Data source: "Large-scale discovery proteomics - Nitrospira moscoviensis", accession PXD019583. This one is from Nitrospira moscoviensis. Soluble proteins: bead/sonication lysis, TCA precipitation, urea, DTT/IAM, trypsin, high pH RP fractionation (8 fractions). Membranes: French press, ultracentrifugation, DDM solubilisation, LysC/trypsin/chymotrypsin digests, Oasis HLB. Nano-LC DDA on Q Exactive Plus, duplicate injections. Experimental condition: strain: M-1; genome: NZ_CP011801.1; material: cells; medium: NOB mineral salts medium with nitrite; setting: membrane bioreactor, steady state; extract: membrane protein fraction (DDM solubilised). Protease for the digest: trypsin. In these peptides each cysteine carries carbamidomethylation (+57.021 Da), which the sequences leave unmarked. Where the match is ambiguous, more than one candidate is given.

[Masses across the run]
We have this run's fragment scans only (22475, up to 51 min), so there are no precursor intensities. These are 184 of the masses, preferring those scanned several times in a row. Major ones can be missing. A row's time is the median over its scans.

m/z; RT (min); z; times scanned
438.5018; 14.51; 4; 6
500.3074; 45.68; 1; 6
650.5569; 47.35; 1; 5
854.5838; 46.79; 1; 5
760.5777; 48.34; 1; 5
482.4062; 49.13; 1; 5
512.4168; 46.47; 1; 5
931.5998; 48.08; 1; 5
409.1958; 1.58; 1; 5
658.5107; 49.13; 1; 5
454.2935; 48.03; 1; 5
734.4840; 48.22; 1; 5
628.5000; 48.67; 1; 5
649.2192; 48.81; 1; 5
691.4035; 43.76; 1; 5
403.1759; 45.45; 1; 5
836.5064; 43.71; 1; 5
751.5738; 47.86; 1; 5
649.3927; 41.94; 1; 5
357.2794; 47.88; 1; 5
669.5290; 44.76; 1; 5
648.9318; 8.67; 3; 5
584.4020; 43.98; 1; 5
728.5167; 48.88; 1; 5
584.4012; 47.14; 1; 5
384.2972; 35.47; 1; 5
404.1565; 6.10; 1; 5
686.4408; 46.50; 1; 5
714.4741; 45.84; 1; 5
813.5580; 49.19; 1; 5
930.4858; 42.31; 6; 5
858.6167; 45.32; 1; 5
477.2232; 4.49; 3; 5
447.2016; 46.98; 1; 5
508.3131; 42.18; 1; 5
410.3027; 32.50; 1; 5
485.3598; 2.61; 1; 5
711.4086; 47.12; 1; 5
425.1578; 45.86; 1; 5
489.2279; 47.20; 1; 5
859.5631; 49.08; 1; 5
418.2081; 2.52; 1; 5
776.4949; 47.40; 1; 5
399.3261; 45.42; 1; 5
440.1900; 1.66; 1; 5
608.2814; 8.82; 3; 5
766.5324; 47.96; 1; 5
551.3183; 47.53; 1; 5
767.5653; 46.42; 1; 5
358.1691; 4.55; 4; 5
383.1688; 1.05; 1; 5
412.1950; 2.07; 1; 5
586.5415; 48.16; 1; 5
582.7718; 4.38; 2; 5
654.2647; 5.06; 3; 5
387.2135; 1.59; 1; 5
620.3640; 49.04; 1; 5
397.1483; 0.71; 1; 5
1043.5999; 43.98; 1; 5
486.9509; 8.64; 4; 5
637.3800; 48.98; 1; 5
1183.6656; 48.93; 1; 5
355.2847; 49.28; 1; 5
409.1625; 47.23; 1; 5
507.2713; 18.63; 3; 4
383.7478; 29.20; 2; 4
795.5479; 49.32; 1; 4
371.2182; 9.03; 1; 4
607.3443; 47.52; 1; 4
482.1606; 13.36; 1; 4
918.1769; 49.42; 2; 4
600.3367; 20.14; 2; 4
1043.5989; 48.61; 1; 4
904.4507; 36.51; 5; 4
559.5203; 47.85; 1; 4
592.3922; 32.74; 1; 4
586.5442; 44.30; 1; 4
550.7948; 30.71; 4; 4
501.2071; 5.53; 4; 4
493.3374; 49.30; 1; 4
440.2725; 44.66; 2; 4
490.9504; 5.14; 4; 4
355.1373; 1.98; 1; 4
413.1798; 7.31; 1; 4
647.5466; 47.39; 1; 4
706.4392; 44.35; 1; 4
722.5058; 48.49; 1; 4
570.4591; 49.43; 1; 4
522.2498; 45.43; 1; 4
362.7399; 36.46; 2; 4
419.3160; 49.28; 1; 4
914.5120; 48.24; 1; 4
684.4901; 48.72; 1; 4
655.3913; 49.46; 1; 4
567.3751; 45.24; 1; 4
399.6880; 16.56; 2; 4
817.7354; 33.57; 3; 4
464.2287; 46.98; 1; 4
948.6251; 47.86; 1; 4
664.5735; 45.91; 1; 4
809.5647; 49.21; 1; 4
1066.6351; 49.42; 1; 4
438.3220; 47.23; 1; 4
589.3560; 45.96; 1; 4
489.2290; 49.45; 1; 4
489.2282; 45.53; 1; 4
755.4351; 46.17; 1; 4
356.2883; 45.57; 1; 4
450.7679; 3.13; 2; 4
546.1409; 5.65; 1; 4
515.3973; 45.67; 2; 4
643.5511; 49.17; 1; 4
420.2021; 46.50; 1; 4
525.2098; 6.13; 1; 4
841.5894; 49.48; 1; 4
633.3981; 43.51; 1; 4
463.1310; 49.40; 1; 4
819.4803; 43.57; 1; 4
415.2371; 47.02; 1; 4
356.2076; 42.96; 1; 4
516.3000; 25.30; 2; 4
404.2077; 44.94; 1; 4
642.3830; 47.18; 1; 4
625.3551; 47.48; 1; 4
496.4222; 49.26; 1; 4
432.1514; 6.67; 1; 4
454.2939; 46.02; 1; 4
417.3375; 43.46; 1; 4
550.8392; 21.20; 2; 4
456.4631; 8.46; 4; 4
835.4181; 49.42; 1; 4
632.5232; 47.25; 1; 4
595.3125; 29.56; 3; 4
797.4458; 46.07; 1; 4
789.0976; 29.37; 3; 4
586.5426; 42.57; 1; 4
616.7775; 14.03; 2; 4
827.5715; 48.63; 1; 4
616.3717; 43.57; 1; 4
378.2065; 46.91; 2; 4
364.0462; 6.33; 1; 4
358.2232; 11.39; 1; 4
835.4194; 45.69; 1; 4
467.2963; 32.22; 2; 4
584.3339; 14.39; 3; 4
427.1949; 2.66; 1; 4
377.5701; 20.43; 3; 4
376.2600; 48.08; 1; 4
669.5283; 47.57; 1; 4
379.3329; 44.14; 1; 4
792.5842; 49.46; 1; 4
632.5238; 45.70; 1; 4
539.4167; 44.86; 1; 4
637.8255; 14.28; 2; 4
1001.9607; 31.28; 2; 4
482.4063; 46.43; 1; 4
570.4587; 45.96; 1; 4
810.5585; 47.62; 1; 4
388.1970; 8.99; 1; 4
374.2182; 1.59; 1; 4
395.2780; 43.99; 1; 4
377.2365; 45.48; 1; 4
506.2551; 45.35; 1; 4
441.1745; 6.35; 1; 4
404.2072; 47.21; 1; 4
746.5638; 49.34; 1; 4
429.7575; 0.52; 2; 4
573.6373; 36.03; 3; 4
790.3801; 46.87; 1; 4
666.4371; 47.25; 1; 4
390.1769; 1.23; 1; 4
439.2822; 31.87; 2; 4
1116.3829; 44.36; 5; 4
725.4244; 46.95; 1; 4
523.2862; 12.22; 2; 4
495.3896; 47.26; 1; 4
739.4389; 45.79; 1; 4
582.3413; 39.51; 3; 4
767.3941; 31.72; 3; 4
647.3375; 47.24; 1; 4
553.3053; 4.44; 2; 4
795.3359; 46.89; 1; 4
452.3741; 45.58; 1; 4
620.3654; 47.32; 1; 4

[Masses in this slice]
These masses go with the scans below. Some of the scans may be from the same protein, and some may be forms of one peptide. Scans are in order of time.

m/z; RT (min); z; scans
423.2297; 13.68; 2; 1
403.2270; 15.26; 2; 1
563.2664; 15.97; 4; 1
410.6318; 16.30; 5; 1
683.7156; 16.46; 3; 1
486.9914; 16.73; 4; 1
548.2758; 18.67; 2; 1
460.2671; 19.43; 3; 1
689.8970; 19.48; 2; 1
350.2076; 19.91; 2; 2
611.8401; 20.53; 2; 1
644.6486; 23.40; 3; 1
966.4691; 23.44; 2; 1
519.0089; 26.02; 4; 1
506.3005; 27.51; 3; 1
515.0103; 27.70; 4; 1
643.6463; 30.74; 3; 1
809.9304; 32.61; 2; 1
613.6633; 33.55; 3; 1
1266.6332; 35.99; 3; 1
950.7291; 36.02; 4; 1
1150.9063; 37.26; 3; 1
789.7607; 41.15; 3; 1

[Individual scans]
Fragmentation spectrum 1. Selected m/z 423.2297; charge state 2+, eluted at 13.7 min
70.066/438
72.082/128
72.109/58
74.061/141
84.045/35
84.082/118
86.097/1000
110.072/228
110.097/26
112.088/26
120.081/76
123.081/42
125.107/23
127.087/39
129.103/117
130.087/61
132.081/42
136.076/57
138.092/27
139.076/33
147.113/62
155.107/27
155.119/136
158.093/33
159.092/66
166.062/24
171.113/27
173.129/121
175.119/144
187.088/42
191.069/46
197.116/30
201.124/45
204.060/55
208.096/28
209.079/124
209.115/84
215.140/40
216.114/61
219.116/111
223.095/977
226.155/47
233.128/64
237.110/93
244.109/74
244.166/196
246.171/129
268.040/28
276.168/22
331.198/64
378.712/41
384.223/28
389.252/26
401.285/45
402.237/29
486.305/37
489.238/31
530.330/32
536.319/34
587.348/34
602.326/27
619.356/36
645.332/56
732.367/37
Peptide call: LSGWASPK (99%)
Fragment matches:
- y1, 147.113
- y2, 244.166
- y3, 331.198
- y4, 402.237
- y6, 645.332
- y7, 732.367
- b2, 201.124
- y1-18, 129.103
- y1-17, 130.087
- y2-18, 226.155
- y4-18, 384.223
- a2, 173.129
- immonium P, 70.066
- immonium K-17, 84.082
- immonium L/I, 86.097
- immonium W, 159.092

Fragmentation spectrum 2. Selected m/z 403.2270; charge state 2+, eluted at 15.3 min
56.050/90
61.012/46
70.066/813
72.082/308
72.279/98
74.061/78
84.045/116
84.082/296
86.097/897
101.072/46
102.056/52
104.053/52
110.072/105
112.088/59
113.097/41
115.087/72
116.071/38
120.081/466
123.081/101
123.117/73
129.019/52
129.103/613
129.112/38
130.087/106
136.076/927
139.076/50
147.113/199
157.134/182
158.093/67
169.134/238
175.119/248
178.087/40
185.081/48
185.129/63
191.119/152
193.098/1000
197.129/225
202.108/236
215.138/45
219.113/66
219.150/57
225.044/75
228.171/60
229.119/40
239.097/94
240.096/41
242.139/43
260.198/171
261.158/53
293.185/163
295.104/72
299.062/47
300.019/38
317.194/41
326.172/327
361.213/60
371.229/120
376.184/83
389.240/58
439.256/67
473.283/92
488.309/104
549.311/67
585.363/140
Peptide call: GYPVELK (99%)
Fragment matches:
- y1, 147.113
- y2, 260.198
- y3, 389.240
- y4, 488.309
- y5, 585.363
- y5^2, 293.185
- y1-18, 129.103
- y1-17, 130.087
- y3-18, 371.229
- a2, 193.098
- internal PV-28, 169.134
- internal PV, 197.129
- internal VE, 229.119
- internal PVE, 326.172
- internal PVEL, 439.256
- immonium P, 70.066
- immonium V, 72.082
- immonium E-18, 84.045
- immonium K-17, 84.082
- immonium L/I, 86.097
- immonium E, 102.056
- immonium Y, 136.076

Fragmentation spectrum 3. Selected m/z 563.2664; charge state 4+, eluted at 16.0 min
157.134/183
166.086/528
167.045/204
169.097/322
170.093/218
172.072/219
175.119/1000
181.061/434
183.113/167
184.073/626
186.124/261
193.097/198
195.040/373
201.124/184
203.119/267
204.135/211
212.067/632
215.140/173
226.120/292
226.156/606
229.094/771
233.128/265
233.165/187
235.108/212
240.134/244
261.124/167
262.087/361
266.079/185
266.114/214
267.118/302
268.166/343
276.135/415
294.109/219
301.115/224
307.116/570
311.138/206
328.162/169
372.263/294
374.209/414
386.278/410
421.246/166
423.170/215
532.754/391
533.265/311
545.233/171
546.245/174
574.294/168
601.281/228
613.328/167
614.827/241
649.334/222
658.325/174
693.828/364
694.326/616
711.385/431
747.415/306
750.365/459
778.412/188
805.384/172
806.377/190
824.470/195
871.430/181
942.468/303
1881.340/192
Peptide call: NNVM[Oxidation]FQIANHSDDSTVRER as its M+1 isotope (90%)
Fragment matches:
- y1, 175.119
- y6, 747.415
- y6^2, 374.209
- y9^2, 532.754
- y10^2, 601.281
- y12^2, 693.828
- y13^2, 750.365
- b2, 229.094
- b3, 328.162
- y14-18^2, 805.384
- b2-17, 212.067
- b3-17, 311.138
- internal M[Oxidation]FQ, 423.170
- y12^2 M+1, 694.326

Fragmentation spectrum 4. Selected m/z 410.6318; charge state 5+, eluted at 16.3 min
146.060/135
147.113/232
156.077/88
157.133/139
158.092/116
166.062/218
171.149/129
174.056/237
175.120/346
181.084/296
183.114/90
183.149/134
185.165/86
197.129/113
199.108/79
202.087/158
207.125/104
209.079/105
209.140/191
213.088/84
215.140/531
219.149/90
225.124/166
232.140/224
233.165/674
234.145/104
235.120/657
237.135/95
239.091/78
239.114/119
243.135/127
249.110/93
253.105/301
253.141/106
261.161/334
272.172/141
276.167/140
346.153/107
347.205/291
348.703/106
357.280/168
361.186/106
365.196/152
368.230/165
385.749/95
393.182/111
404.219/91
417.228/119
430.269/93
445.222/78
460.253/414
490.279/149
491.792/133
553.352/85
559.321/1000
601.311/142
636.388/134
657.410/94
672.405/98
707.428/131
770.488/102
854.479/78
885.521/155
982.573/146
Peptide call: LEPHVVGPHTPDLARPVSK (90%)
Fragment matches:
- y1, 147.113
- y2, 234.145
- y4, 430.269
- y6, 657.410
- y7, 770.488
- y7^2, 385.749
- y8, 885.521
- y9, 982.573
- y9^2, 491.792
- b2, 243.135
- y4-17^2, 207.125
- b2-18, 225.124
- a2, 215.140

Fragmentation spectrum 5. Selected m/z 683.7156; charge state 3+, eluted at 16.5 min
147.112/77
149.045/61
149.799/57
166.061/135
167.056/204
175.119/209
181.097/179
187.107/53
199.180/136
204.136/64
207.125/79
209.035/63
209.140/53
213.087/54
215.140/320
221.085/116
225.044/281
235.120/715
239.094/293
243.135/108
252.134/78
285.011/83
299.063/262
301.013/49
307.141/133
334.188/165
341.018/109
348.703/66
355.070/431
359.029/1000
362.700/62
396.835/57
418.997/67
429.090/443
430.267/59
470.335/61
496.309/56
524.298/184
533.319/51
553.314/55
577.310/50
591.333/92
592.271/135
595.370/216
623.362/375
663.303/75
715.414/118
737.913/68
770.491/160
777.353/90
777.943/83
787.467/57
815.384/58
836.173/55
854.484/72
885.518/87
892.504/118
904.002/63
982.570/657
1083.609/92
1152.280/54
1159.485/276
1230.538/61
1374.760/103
Same neutral mass as scan 4, at another charge and at about the same time. Recurring here: scan 4's b2, y1, y4, y7, y8 and y9.
Peptide call: LEPHVVGPHTPDLARPVSK (90%)
Fragment matches:
- y1, 147.112
- y4, 430.267
- y7, 770.491
- y8, 885.518
- y9, 982.570
- y10, 1083.609
- y13, 1374.760
- y17^2, 904.002
- b2, 243.135
- y4-17^2, 207.125
- y15-18^2, 777.943
- a2, 215.140

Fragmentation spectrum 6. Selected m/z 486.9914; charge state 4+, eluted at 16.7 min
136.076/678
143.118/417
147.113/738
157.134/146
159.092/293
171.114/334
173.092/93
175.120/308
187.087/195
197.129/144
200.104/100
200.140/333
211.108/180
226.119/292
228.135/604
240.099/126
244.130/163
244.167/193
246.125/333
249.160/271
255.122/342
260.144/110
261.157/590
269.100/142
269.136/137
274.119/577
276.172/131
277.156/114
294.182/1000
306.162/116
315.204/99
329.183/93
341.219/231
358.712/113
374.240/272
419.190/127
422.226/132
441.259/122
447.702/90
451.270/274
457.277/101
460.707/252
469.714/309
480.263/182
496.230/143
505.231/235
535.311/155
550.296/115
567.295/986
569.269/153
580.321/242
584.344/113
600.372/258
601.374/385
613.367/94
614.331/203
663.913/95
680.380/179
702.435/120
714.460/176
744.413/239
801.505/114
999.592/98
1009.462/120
Peptide call: VQTHHSM[Oxidation]TAQQISWFK (99%)
Fragment matches:
- y1, 147.113
- y2, 294.182
- y3, 480.263
- y4, 567.295
- y5, 680.380
- b2, 228.135
- b3, 329.183
- b7^2, 419.190
- b8^2, 469.714
- b9, 1009.462
- b9^2, 505.231
- y2-18, 276.172
- y2-17, 277.156
- b2-17, 211.108
- b8-18^2, 460.707
- b9-18^2, 496.230
- a2, 200.140
- immonium W, 159.092

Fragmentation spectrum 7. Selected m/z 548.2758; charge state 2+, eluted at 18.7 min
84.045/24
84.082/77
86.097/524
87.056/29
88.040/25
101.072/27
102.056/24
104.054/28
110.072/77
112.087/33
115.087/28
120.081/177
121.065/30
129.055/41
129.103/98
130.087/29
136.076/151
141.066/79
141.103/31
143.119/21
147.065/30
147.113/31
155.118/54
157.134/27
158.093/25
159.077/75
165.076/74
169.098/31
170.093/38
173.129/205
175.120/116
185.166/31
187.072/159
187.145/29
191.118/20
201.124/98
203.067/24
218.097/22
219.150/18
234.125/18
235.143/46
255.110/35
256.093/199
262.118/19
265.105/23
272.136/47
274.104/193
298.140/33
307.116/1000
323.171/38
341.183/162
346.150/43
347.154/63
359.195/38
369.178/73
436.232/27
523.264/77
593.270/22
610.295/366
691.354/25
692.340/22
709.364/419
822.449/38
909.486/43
Peptide call: ADSIVSSFNR (99%)
Fragment matches:
- y1, 175.120
- y3, 436.232
- y4, 523.264
- y5, 610.295
- y6, 709.364
- y7, 822.449
- y8, 909.486
- b2, 187.072
- b3, 274.104
- y1-17, 158.093
- y2-17, 272.136
- y5-17, 593.270
- y6-18, 691.354
- y6-17, 692.340
- b3-18, 256.093
- b4-18, 369.178
- a2, 159.077
- internal SI-28, 173.129
- internal SI, 201.124
- internal DS, 203.067
- internal FN-28, 234.125
- internal FN, 262.118
- immonium L/I, 86.097
- immonium N, 87.056
- immonium D, 88.040
- immonium R-17, 112.087
- immonium F, 120.081

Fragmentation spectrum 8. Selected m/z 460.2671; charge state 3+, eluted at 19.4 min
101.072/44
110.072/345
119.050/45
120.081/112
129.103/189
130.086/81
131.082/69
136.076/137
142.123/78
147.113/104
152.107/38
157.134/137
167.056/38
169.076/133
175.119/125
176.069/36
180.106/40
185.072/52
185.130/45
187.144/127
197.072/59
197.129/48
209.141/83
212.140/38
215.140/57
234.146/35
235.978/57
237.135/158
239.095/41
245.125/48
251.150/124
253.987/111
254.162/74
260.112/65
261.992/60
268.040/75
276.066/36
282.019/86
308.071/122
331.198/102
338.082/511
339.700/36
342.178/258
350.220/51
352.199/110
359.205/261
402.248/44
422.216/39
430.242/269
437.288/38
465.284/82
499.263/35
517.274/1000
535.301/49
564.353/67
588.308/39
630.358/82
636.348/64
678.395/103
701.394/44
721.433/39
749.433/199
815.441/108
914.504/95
Peptide call: LTLHVNALSAPRS (99%)
Fragment matches:
- y3, 359.205
- y3^2, 180.106
- y4, 430.242
- y5, 517.274
- y6, 630.358
- y7, 701.394
- y8, 815.441
- y9, 914.504
- b2, 215.140
- b4, 465.284
- b5, 564.353
- b6, 678.395
- b6^2, 339.700
- b7, 749.433
- y2-17, 245.125
- y3-17, 342.178
- y5-18, 499.263
- b2-18, 197.129
- a2, 187.144
- a4, 437.288
- a7, 721.433
- internal AL-28, 157.134
- internal AL, 185.130
- internal HV-28, 209.141
- internal HV, 237.135
- internal LH, 251.150
- internal PR, 254.162
- internal LHV, 350.220
- internal TLH, 352.199
- internal HVNA, 422.216
- immonium H, 110.072

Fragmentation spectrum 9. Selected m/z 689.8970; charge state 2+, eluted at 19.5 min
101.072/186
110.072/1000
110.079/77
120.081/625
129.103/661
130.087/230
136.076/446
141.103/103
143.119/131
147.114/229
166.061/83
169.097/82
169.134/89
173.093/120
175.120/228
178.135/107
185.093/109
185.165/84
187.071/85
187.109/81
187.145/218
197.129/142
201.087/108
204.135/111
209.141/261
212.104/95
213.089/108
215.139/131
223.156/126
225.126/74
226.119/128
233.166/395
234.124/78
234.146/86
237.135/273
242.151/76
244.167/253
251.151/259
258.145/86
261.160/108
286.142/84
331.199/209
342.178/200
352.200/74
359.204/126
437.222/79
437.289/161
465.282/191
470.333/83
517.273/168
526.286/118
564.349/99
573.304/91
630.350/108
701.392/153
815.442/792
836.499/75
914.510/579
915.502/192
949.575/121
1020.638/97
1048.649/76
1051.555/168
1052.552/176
Same neutral mass as scan 8, at another charge and at about the same time. Shared peaks include scan 8's b4, b5, y3, y5, y6, y7, y8 and y9.
Peptide call: LTLHVNALSAPRS (99%)
Fragment matches:
- y3, 359.204
- y5, 517.273
- y6, 630.350
- y7, 701.392
- y8, 815.442
- y9, 914.510
- y10, 1051.555
- y10^2, 526.286
- b2, 215.139
- b4, 465.282
- b5, 564.349
- y3-17, 342.178
- b2-18, 197.129
- a2, 187.145
- a4, 437.289
- internal TLH, 352.200
- immonium H, 110.072
- y10 M+1, 1052.552

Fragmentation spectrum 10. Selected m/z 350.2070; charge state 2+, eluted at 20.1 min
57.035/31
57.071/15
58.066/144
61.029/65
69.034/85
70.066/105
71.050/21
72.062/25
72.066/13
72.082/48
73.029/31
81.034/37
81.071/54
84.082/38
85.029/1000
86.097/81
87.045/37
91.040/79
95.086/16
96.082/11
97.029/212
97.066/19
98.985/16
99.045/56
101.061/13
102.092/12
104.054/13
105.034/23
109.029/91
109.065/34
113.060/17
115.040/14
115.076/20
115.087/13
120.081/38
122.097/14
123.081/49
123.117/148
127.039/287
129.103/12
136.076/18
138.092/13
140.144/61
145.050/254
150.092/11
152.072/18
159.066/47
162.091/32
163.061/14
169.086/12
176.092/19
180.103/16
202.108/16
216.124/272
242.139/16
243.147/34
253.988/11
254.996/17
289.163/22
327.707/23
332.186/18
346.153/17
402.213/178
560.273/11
Peptide call: no confident match

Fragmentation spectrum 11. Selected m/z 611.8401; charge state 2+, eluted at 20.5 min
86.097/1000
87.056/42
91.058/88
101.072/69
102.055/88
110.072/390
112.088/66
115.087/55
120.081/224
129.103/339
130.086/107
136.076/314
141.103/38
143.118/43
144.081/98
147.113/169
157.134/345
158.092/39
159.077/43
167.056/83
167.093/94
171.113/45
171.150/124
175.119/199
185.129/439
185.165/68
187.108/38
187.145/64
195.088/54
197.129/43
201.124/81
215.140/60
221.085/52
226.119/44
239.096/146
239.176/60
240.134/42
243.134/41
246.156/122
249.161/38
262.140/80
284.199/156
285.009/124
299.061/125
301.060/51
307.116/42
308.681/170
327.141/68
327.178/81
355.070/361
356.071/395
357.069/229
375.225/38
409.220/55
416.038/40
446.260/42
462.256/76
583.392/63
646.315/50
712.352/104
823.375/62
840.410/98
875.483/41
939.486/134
Peptide call: ALVVQSYSIDK (99%)
Fragment matches:
- y1, 147.113
- y2, 262.140
- y3, 375.225
- y4, 462.256
- y6, 712.352
- y7, 840.410
- y8, 939.486
- b2, 185.129
- b3, 284.199
- y1-18, 129.103
- y1-17, 130.086
- y7-17, 823.375
- a2, 157.134
- immonium L/I, 86.097
- immonium Q, 101.072
- immonium Y, 136.076

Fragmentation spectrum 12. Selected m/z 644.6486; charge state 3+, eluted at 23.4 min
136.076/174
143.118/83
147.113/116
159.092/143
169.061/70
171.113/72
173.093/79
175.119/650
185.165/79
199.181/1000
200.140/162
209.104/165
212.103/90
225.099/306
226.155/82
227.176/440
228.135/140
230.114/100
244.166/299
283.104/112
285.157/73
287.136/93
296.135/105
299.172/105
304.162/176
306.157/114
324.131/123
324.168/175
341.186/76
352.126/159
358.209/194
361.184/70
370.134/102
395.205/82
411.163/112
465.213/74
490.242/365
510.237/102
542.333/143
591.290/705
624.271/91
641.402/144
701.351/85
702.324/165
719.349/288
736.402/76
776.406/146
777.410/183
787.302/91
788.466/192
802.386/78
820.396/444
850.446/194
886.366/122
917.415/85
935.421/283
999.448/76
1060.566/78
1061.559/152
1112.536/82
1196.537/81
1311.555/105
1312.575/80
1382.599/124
Peptide call: ILVSHADNFDTQTWER (99%)
Fragment matches:
- y1, 175.119
- y2, 304.162
- y3, 490.242
- y4, 591.290
- y5, 719.349
- y6, 820.396
- y7, 935.421
- y9, 1196.537
- y10, 1311.555
- y11, 1382.599
- b2, 227.176
- b7, 736.402
- b8, 850.446
- b10, 1112.536
- y2-17, 287.136
- y5-17, 702.324
- y6-18, 802.386
- y7-18, 917.415
- a2, 199.181
- internal HA, 209.104
- internal TQ-18, 212.103
- internal SH, 225.099
- internal TQ, 230.114
- internal SHA, 296.135
- internal VSH-18, 306.157
- internal HAD, 324.131
- internal VSH, 324.168
- internal VSHA, 395.205
- internal SHAD, 411.163
- immonium W, 159.092

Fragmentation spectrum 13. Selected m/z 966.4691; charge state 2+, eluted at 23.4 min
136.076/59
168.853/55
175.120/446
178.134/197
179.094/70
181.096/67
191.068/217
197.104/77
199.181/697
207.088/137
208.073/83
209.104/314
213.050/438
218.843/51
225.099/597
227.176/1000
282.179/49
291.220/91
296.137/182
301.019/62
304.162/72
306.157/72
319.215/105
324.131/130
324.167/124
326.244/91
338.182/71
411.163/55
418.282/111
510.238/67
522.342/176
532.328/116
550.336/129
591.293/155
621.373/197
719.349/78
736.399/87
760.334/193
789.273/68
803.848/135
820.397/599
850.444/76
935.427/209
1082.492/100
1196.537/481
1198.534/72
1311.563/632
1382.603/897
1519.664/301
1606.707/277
Same neutral mass as scan 12, in a different charge state and at about the same time. Shared peaks include that scan's y2, y4, y5, y6, y7, y9, y10 and y11.
Peptide call: ILVSHADNFDTQTWER (99%)
Fragment matches:
- y1, 175.120
- y2, 304.162
- y4, 591.293
- y5, 719.349
- y6, 820.397
- y7, 935.427
- y8, 1082.492
- y9, 1196.537
- y10, 1311.563
- y11, 1382.603
- y12, 1519.664
- y12^2, 760.334
- y13^2, 803.848
- b2, 227.176
- b3, 326.244
- b5, 550.336
- b6, 621.373
- b7, 736.399
- b8, 850.444
- b5-18, 532.328
- a2, 199.181
- a5, 522.342
- internal SH-28, 197.104
- internal SH-18, 207.088
- internal HA, 209.104
- internal SH, 225.099
- internal SHA, 296.137
- internal VSH-18, 306.157
- internal HAD, 324.131
- internal VSH, 324.167
- internal SHAD, 411.163

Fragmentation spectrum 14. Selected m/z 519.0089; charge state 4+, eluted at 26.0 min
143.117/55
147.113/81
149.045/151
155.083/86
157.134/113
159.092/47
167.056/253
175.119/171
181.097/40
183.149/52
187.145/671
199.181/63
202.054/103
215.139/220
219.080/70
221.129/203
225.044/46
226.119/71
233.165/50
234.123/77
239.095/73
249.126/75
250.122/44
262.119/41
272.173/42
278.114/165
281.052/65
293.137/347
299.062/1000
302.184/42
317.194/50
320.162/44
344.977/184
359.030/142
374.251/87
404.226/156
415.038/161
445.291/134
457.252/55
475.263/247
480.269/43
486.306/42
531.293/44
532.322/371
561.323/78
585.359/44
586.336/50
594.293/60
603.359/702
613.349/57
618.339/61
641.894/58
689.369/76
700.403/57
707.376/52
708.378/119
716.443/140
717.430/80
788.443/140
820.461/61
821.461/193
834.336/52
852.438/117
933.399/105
Peptide call: AM[Oxidation]DENKEVYNFLASAARK (99%)
Fragment matches:
- y1, 147.113
- y3, 374.251
- y4, 445.291
- y5, 532.322
- y6, 603.359
- y6^2, 302.184
- y7, 716.443
- b2, 219.080
- b7, 834.336
- b8, 933.399
- y6-17, 586.336
- b2-64, 155.083

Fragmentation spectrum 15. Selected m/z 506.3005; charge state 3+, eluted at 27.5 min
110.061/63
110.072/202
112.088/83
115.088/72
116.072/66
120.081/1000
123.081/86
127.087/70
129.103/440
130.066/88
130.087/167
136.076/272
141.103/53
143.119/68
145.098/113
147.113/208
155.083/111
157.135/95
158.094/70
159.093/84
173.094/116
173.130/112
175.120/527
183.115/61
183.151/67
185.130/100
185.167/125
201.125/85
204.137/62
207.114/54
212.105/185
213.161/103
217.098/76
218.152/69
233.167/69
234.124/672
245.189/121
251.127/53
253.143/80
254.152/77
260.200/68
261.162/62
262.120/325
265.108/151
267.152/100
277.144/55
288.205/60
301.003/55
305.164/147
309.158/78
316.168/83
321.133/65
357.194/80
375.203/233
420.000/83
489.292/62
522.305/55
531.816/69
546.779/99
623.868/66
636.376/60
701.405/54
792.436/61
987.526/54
Peptide call: unassigned

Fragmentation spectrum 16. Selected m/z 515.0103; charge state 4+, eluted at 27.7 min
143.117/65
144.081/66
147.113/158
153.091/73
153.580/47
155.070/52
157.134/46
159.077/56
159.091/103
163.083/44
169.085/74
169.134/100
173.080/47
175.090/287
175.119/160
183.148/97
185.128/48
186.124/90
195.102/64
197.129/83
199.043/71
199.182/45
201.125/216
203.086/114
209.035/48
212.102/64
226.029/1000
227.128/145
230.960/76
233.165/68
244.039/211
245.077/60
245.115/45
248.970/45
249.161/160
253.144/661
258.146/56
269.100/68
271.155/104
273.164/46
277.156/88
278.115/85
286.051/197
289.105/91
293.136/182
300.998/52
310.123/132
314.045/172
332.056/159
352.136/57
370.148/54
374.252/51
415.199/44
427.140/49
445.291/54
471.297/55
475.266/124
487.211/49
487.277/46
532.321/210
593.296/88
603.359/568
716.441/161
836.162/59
Relative to scan 14, this peptide measures about 15.99 Da lighter. Recurring here: scan 14's y1, y3, y4, y5, y6 and y7. Shifted by that mass: that scan's b2 to 203.086.
Peptide call: AMDENKEVYNFLASAARK (90%)
Fragment matches:
- y1, 147.113
- y3, 374.252
- y4, 445.291
- y5, 532.321
- y6, 603.359
- y7, 716.441
- b2, 203.086
- a2, 175.090

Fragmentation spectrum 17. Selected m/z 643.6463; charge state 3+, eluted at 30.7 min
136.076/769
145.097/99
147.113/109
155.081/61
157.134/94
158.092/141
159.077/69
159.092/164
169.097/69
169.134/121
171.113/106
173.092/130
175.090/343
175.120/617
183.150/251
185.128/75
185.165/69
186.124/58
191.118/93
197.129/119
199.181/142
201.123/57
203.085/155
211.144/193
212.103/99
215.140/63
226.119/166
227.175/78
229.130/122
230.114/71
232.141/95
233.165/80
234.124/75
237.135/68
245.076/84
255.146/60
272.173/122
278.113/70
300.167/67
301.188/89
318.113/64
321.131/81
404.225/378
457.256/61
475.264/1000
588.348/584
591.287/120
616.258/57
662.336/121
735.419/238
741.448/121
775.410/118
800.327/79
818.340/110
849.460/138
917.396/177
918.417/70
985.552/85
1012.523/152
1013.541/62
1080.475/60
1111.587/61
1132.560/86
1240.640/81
Relative to scan 16, the neutral mass is about 128.10 Da lighter. The peaks in common include scan 16's b2. Moved by the same mass: scan 16's y5 to 404.225 (y4 here), y6 to 475.264 (y5 here), y7 to 588.348 (y6 here).
Peptide call: AMDENKEVYNFLASAAR (99%)
Fragment matches:
- y1, 175.120
- y4, 404.225
- y5, 475.264
- y6, 588.348
- y7, 735.419
- y8, 849.460
- y9, 1012.523
- y10, 1111.587
- y11, 1240.640
- b2, 203.085
- b3, 318.113
- b7, 818.340
- b8, 917.396
- b9, 1080.475
- y1-17, 158.092
- y2-17, 229.130
- y3-17, 300.167
- y5-18, 457.256
- b7-18, 800.327
- a2, 175.090
- internal LA-28, 157.134
- internal AS, 159.077
- internal LA, 185.128
- internal ASA-18, 212.103
- internal ASA, 230.114
- internal DE, 245.076
- internal YN, 278.113
- immonium Y, 136.076

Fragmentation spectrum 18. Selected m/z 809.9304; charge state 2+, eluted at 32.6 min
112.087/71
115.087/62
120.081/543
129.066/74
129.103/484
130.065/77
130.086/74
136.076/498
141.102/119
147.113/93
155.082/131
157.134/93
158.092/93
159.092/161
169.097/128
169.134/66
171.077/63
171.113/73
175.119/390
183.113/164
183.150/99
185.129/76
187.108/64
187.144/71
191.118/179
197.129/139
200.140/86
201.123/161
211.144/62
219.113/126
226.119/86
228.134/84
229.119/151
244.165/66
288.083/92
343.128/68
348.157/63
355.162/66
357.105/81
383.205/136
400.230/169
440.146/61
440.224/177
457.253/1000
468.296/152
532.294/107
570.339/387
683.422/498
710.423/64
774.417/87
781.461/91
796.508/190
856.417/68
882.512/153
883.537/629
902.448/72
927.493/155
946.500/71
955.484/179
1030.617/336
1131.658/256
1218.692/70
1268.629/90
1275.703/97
Peptide call: LDDGSTFSILIGPQR (99%)
Fragment matches:
- y1, 175.119
- y3, 400.230
- y4, 457.253
- y5, 570.339
- y6, 683.422
- y7, 796.508
- y8, 883.537
- y9, 1030.617
- y10, 1131.658
- y11, 1218.692
- y12, 1275.703
- b2, 229.119
- y1-17, 158.092
- y3-17, 383.205
- y4-17, 440.224
- a2, 201.123
- internal GP, 155.082
- internal IG, 171.113
- internal PQ, 226.119
- internal DDG, 288.083
- immonium R-17, 112.087
- immonium F, 120.081

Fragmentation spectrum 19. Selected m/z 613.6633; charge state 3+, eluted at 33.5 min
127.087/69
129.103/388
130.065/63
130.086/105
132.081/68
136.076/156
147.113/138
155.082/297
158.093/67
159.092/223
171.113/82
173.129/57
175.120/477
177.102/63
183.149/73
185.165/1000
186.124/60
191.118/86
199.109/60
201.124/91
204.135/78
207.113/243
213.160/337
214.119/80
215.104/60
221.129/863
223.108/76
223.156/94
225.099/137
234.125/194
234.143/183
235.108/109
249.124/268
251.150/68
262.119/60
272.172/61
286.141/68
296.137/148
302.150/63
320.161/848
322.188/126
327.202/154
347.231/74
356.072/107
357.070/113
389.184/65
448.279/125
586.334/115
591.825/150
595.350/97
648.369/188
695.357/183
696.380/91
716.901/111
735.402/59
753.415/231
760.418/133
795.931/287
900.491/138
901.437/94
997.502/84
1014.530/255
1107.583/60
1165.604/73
Peptide call: TFASHIAFLRPFFER (99%)
Fragment matches:
- y1, 175.120
- y5, 695.357
- y9^2, 591.825
- y10^2, 648.369
- y11^2, 716.901
- y12^2, 760.418
- y13^2, 795.931
- b2, 249.124
- b3, 320.161
- y1-17, 158.093
- y9-17, 1165.604
- b3-18, 302.150
- b4-18, 389.184
- a2, 221.129
- internal ASH, 296.137
- internal HIA, 322.188

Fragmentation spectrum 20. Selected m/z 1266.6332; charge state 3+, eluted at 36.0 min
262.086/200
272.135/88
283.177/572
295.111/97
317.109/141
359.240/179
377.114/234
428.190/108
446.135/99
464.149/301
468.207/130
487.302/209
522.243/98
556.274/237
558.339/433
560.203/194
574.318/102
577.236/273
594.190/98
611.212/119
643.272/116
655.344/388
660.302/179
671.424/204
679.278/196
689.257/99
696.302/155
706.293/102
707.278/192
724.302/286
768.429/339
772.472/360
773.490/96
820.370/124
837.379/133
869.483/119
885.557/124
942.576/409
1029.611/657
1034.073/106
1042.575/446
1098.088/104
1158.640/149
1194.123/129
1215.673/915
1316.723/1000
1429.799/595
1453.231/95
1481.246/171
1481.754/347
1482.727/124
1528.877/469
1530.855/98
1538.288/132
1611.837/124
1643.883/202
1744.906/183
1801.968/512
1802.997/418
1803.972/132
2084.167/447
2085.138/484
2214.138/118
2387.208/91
Peptide call: ISDNM[Oxidation]FLGANNAFSSEPGKGTDVLTGESGLTIAQIAR (99%)
Fragment matches:
- y3, 359.240
- y4, 487.302
- y5, 558.339
- y6, 671.424
- y7, 772.472
- y8, 885.557
- y9, 942.576
- y10, 1029.611
- y11, 1158.640
- y12, 1215.673
- y13, 1316.723
- y14, 1429.799
- y15, 1528.877
- y16, 1643.883
- y18, 1801.968
- y21, 2084.167
- y21^2, 1042.575
- y24^2, 1194.123
- y30^2, 1481.246
- b5, 577.236
- b6, 724.302
- b7, 837.379
- y21-17^2, 1034.073
- y22-18^2, 1098.088
- b5-17, 560.203
- b6-64, 660.302
- b6-18, 706.293
- b6-17, 707.278
- b7-17, 820.370
- a6, 696.302
- internal NM[Oxidation], 262.086
- internal PGK, 283.177
- internal M[Oxidation]F, 295.111
- internal SDN, 317.109
- internal DNM[Oxidation], 377.114
- internal SDNM[Oxidation], 464.149
- internal NM[Oxidation]FL, 522.243
- internal PGKGTD, 556.274
- y30^2 M+1, 1481.754

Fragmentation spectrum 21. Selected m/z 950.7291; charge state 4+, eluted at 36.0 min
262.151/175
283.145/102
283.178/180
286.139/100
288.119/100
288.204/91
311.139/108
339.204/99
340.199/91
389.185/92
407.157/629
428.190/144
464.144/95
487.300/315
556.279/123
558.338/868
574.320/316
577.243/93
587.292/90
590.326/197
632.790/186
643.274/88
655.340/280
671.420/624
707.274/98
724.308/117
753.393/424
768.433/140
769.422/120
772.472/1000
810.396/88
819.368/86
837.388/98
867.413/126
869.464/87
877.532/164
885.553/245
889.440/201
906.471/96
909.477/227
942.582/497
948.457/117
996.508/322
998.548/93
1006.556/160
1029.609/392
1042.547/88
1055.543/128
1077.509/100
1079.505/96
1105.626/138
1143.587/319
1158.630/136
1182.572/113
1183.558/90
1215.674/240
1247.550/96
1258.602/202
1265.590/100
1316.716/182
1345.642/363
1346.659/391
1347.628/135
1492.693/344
Peptide call: ISDNM[Oxidation]FLGANNAFSSEPGKGTDVLTGESGLTIAQIAR as its M+2 isotope (90%)
Fragment matches:
- y4, 487.300
- y5, 558.338
- y6, 671.420
- y7, 772.472
- y8, 885.553
- y9, 942.582
- y10, 1029.609
- y12, 1215.674
- y13, 1316.716
- b6, 724.308
- b7, 837.388
- b6-17, 707.274
- b7-18, 819.368
- b12-17, 1247.550
- internal PGK, 283.178
- internal TGE, 288.119
- internal PGKG, 340.199
- internal SDNM[Oxidation], 464.144

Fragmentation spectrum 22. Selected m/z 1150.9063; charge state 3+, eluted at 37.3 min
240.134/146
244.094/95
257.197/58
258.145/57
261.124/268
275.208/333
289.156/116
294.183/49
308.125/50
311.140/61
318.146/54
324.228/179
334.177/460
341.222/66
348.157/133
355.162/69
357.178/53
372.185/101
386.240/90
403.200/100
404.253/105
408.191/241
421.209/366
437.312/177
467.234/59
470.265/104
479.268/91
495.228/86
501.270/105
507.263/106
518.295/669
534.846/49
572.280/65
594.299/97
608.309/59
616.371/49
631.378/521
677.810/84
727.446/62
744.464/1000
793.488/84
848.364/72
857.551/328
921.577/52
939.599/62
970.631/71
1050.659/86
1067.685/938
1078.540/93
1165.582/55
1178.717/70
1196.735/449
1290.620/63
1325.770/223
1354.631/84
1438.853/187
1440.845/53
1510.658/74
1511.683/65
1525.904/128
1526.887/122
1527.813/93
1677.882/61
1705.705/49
Peptide call: unknown

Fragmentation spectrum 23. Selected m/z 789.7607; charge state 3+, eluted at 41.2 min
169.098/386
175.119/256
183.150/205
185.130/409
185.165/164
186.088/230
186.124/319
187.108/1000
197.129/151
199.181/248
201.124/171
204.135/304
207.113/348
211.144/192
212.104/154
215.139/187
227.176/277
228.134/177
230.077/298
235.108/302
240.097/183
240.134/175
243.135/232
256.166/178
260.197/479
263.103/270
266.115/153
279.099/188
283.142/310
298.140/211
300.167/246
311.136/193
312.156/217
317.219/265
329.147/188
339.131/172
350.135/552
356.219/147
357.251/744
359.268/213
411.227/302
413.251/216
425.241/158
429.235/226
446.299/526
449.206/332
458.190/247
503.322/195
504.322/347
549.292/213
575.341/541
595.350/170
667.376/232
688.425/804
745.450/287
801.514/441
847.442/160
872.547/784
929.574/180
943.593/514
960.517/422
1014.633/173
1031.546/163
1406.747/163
Peptide call: unidentified

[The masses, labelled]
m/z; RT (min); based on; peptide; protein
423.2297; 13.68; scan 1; LSGWASPK; acnA
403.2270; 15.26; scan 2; GYPVELK; acnA
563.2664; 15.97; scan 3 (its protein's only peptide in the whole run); NNVM[Oxidation]FQIANHSDDSTVRER as its M+1 isotope; Lipoprotein (A0A0K2GHT1) (rests on one peptide)
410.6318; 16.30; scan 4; LEPHVVGPHTPDLARPVSK; acnA
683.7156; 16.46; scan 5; LEPHVVGPHTPDLARPVSK; acnA
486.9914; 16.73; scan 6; VQTHHSM[Oxidation]TAQQISWFK; acnA
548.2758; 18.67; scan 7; ADSIVSSFNR; acnA
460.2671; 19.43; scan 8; LTLHVNALSAPRS; rpsT
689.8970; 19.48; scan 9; LTLHVNALSAPRS; rpsT
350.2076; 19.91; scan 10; unknown; -
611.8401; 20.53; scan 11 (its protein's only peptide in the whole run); ALVVQSYSIDK; Putative Phosphatidylinositol alpha-mannosyltransferase (A0A0K2GH39) (rests on one peptide)
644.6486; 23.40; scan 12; ILVSHADNFDTQTWER; acnA
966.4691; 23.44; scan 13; ILVSHADNFDTQTWER; acnA
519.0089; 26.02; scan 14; AM[Oxidation]DENKEVYNFLASAARK; acnA
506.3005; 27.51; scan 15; unknown; -
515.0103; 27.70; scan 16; AMDENKEVYNFLASAARK; acnA
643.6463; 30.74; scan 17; AMDENKEVYNFLASAAR; acnA
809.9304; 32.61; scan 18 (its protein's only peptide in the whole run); LDDGSTFSILIGPQR; Lipoprotein (A0A0K2G9J0) (rests on one peptide)
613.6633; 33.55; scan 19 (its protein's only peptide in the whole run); TFASHIAFLRPFFER; Transcriptional regulator, MarR family (A0A0K2G8K2) (rests on one peptide)
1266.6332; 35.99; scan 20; ISDNM[Oxidation]FLGANNAFSSEPGKGTDVLTGESGLTIAQIAR; acnA
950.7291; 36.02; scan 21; ISDNM[Oxidation]FLGANNAFSSEPGKGTDVLTGESGLTIAQIAR as its M+2 isotope; acnA
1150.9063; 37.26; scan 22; unknown; -
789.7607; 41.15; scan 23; unknown; -

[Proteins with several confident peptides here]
- Scans 1, 2, 4, 5, 6, 7, 12, 13, 14, 16, 17, 20 and 21: 9 peptides of Aconitate hydratase A (acnA, A0A0K2G845). These scans cover residues 34-49, 108-125, 203-210, 316-334, 343-349, 436-445, 584-620 and 724-739 of its 748 residues.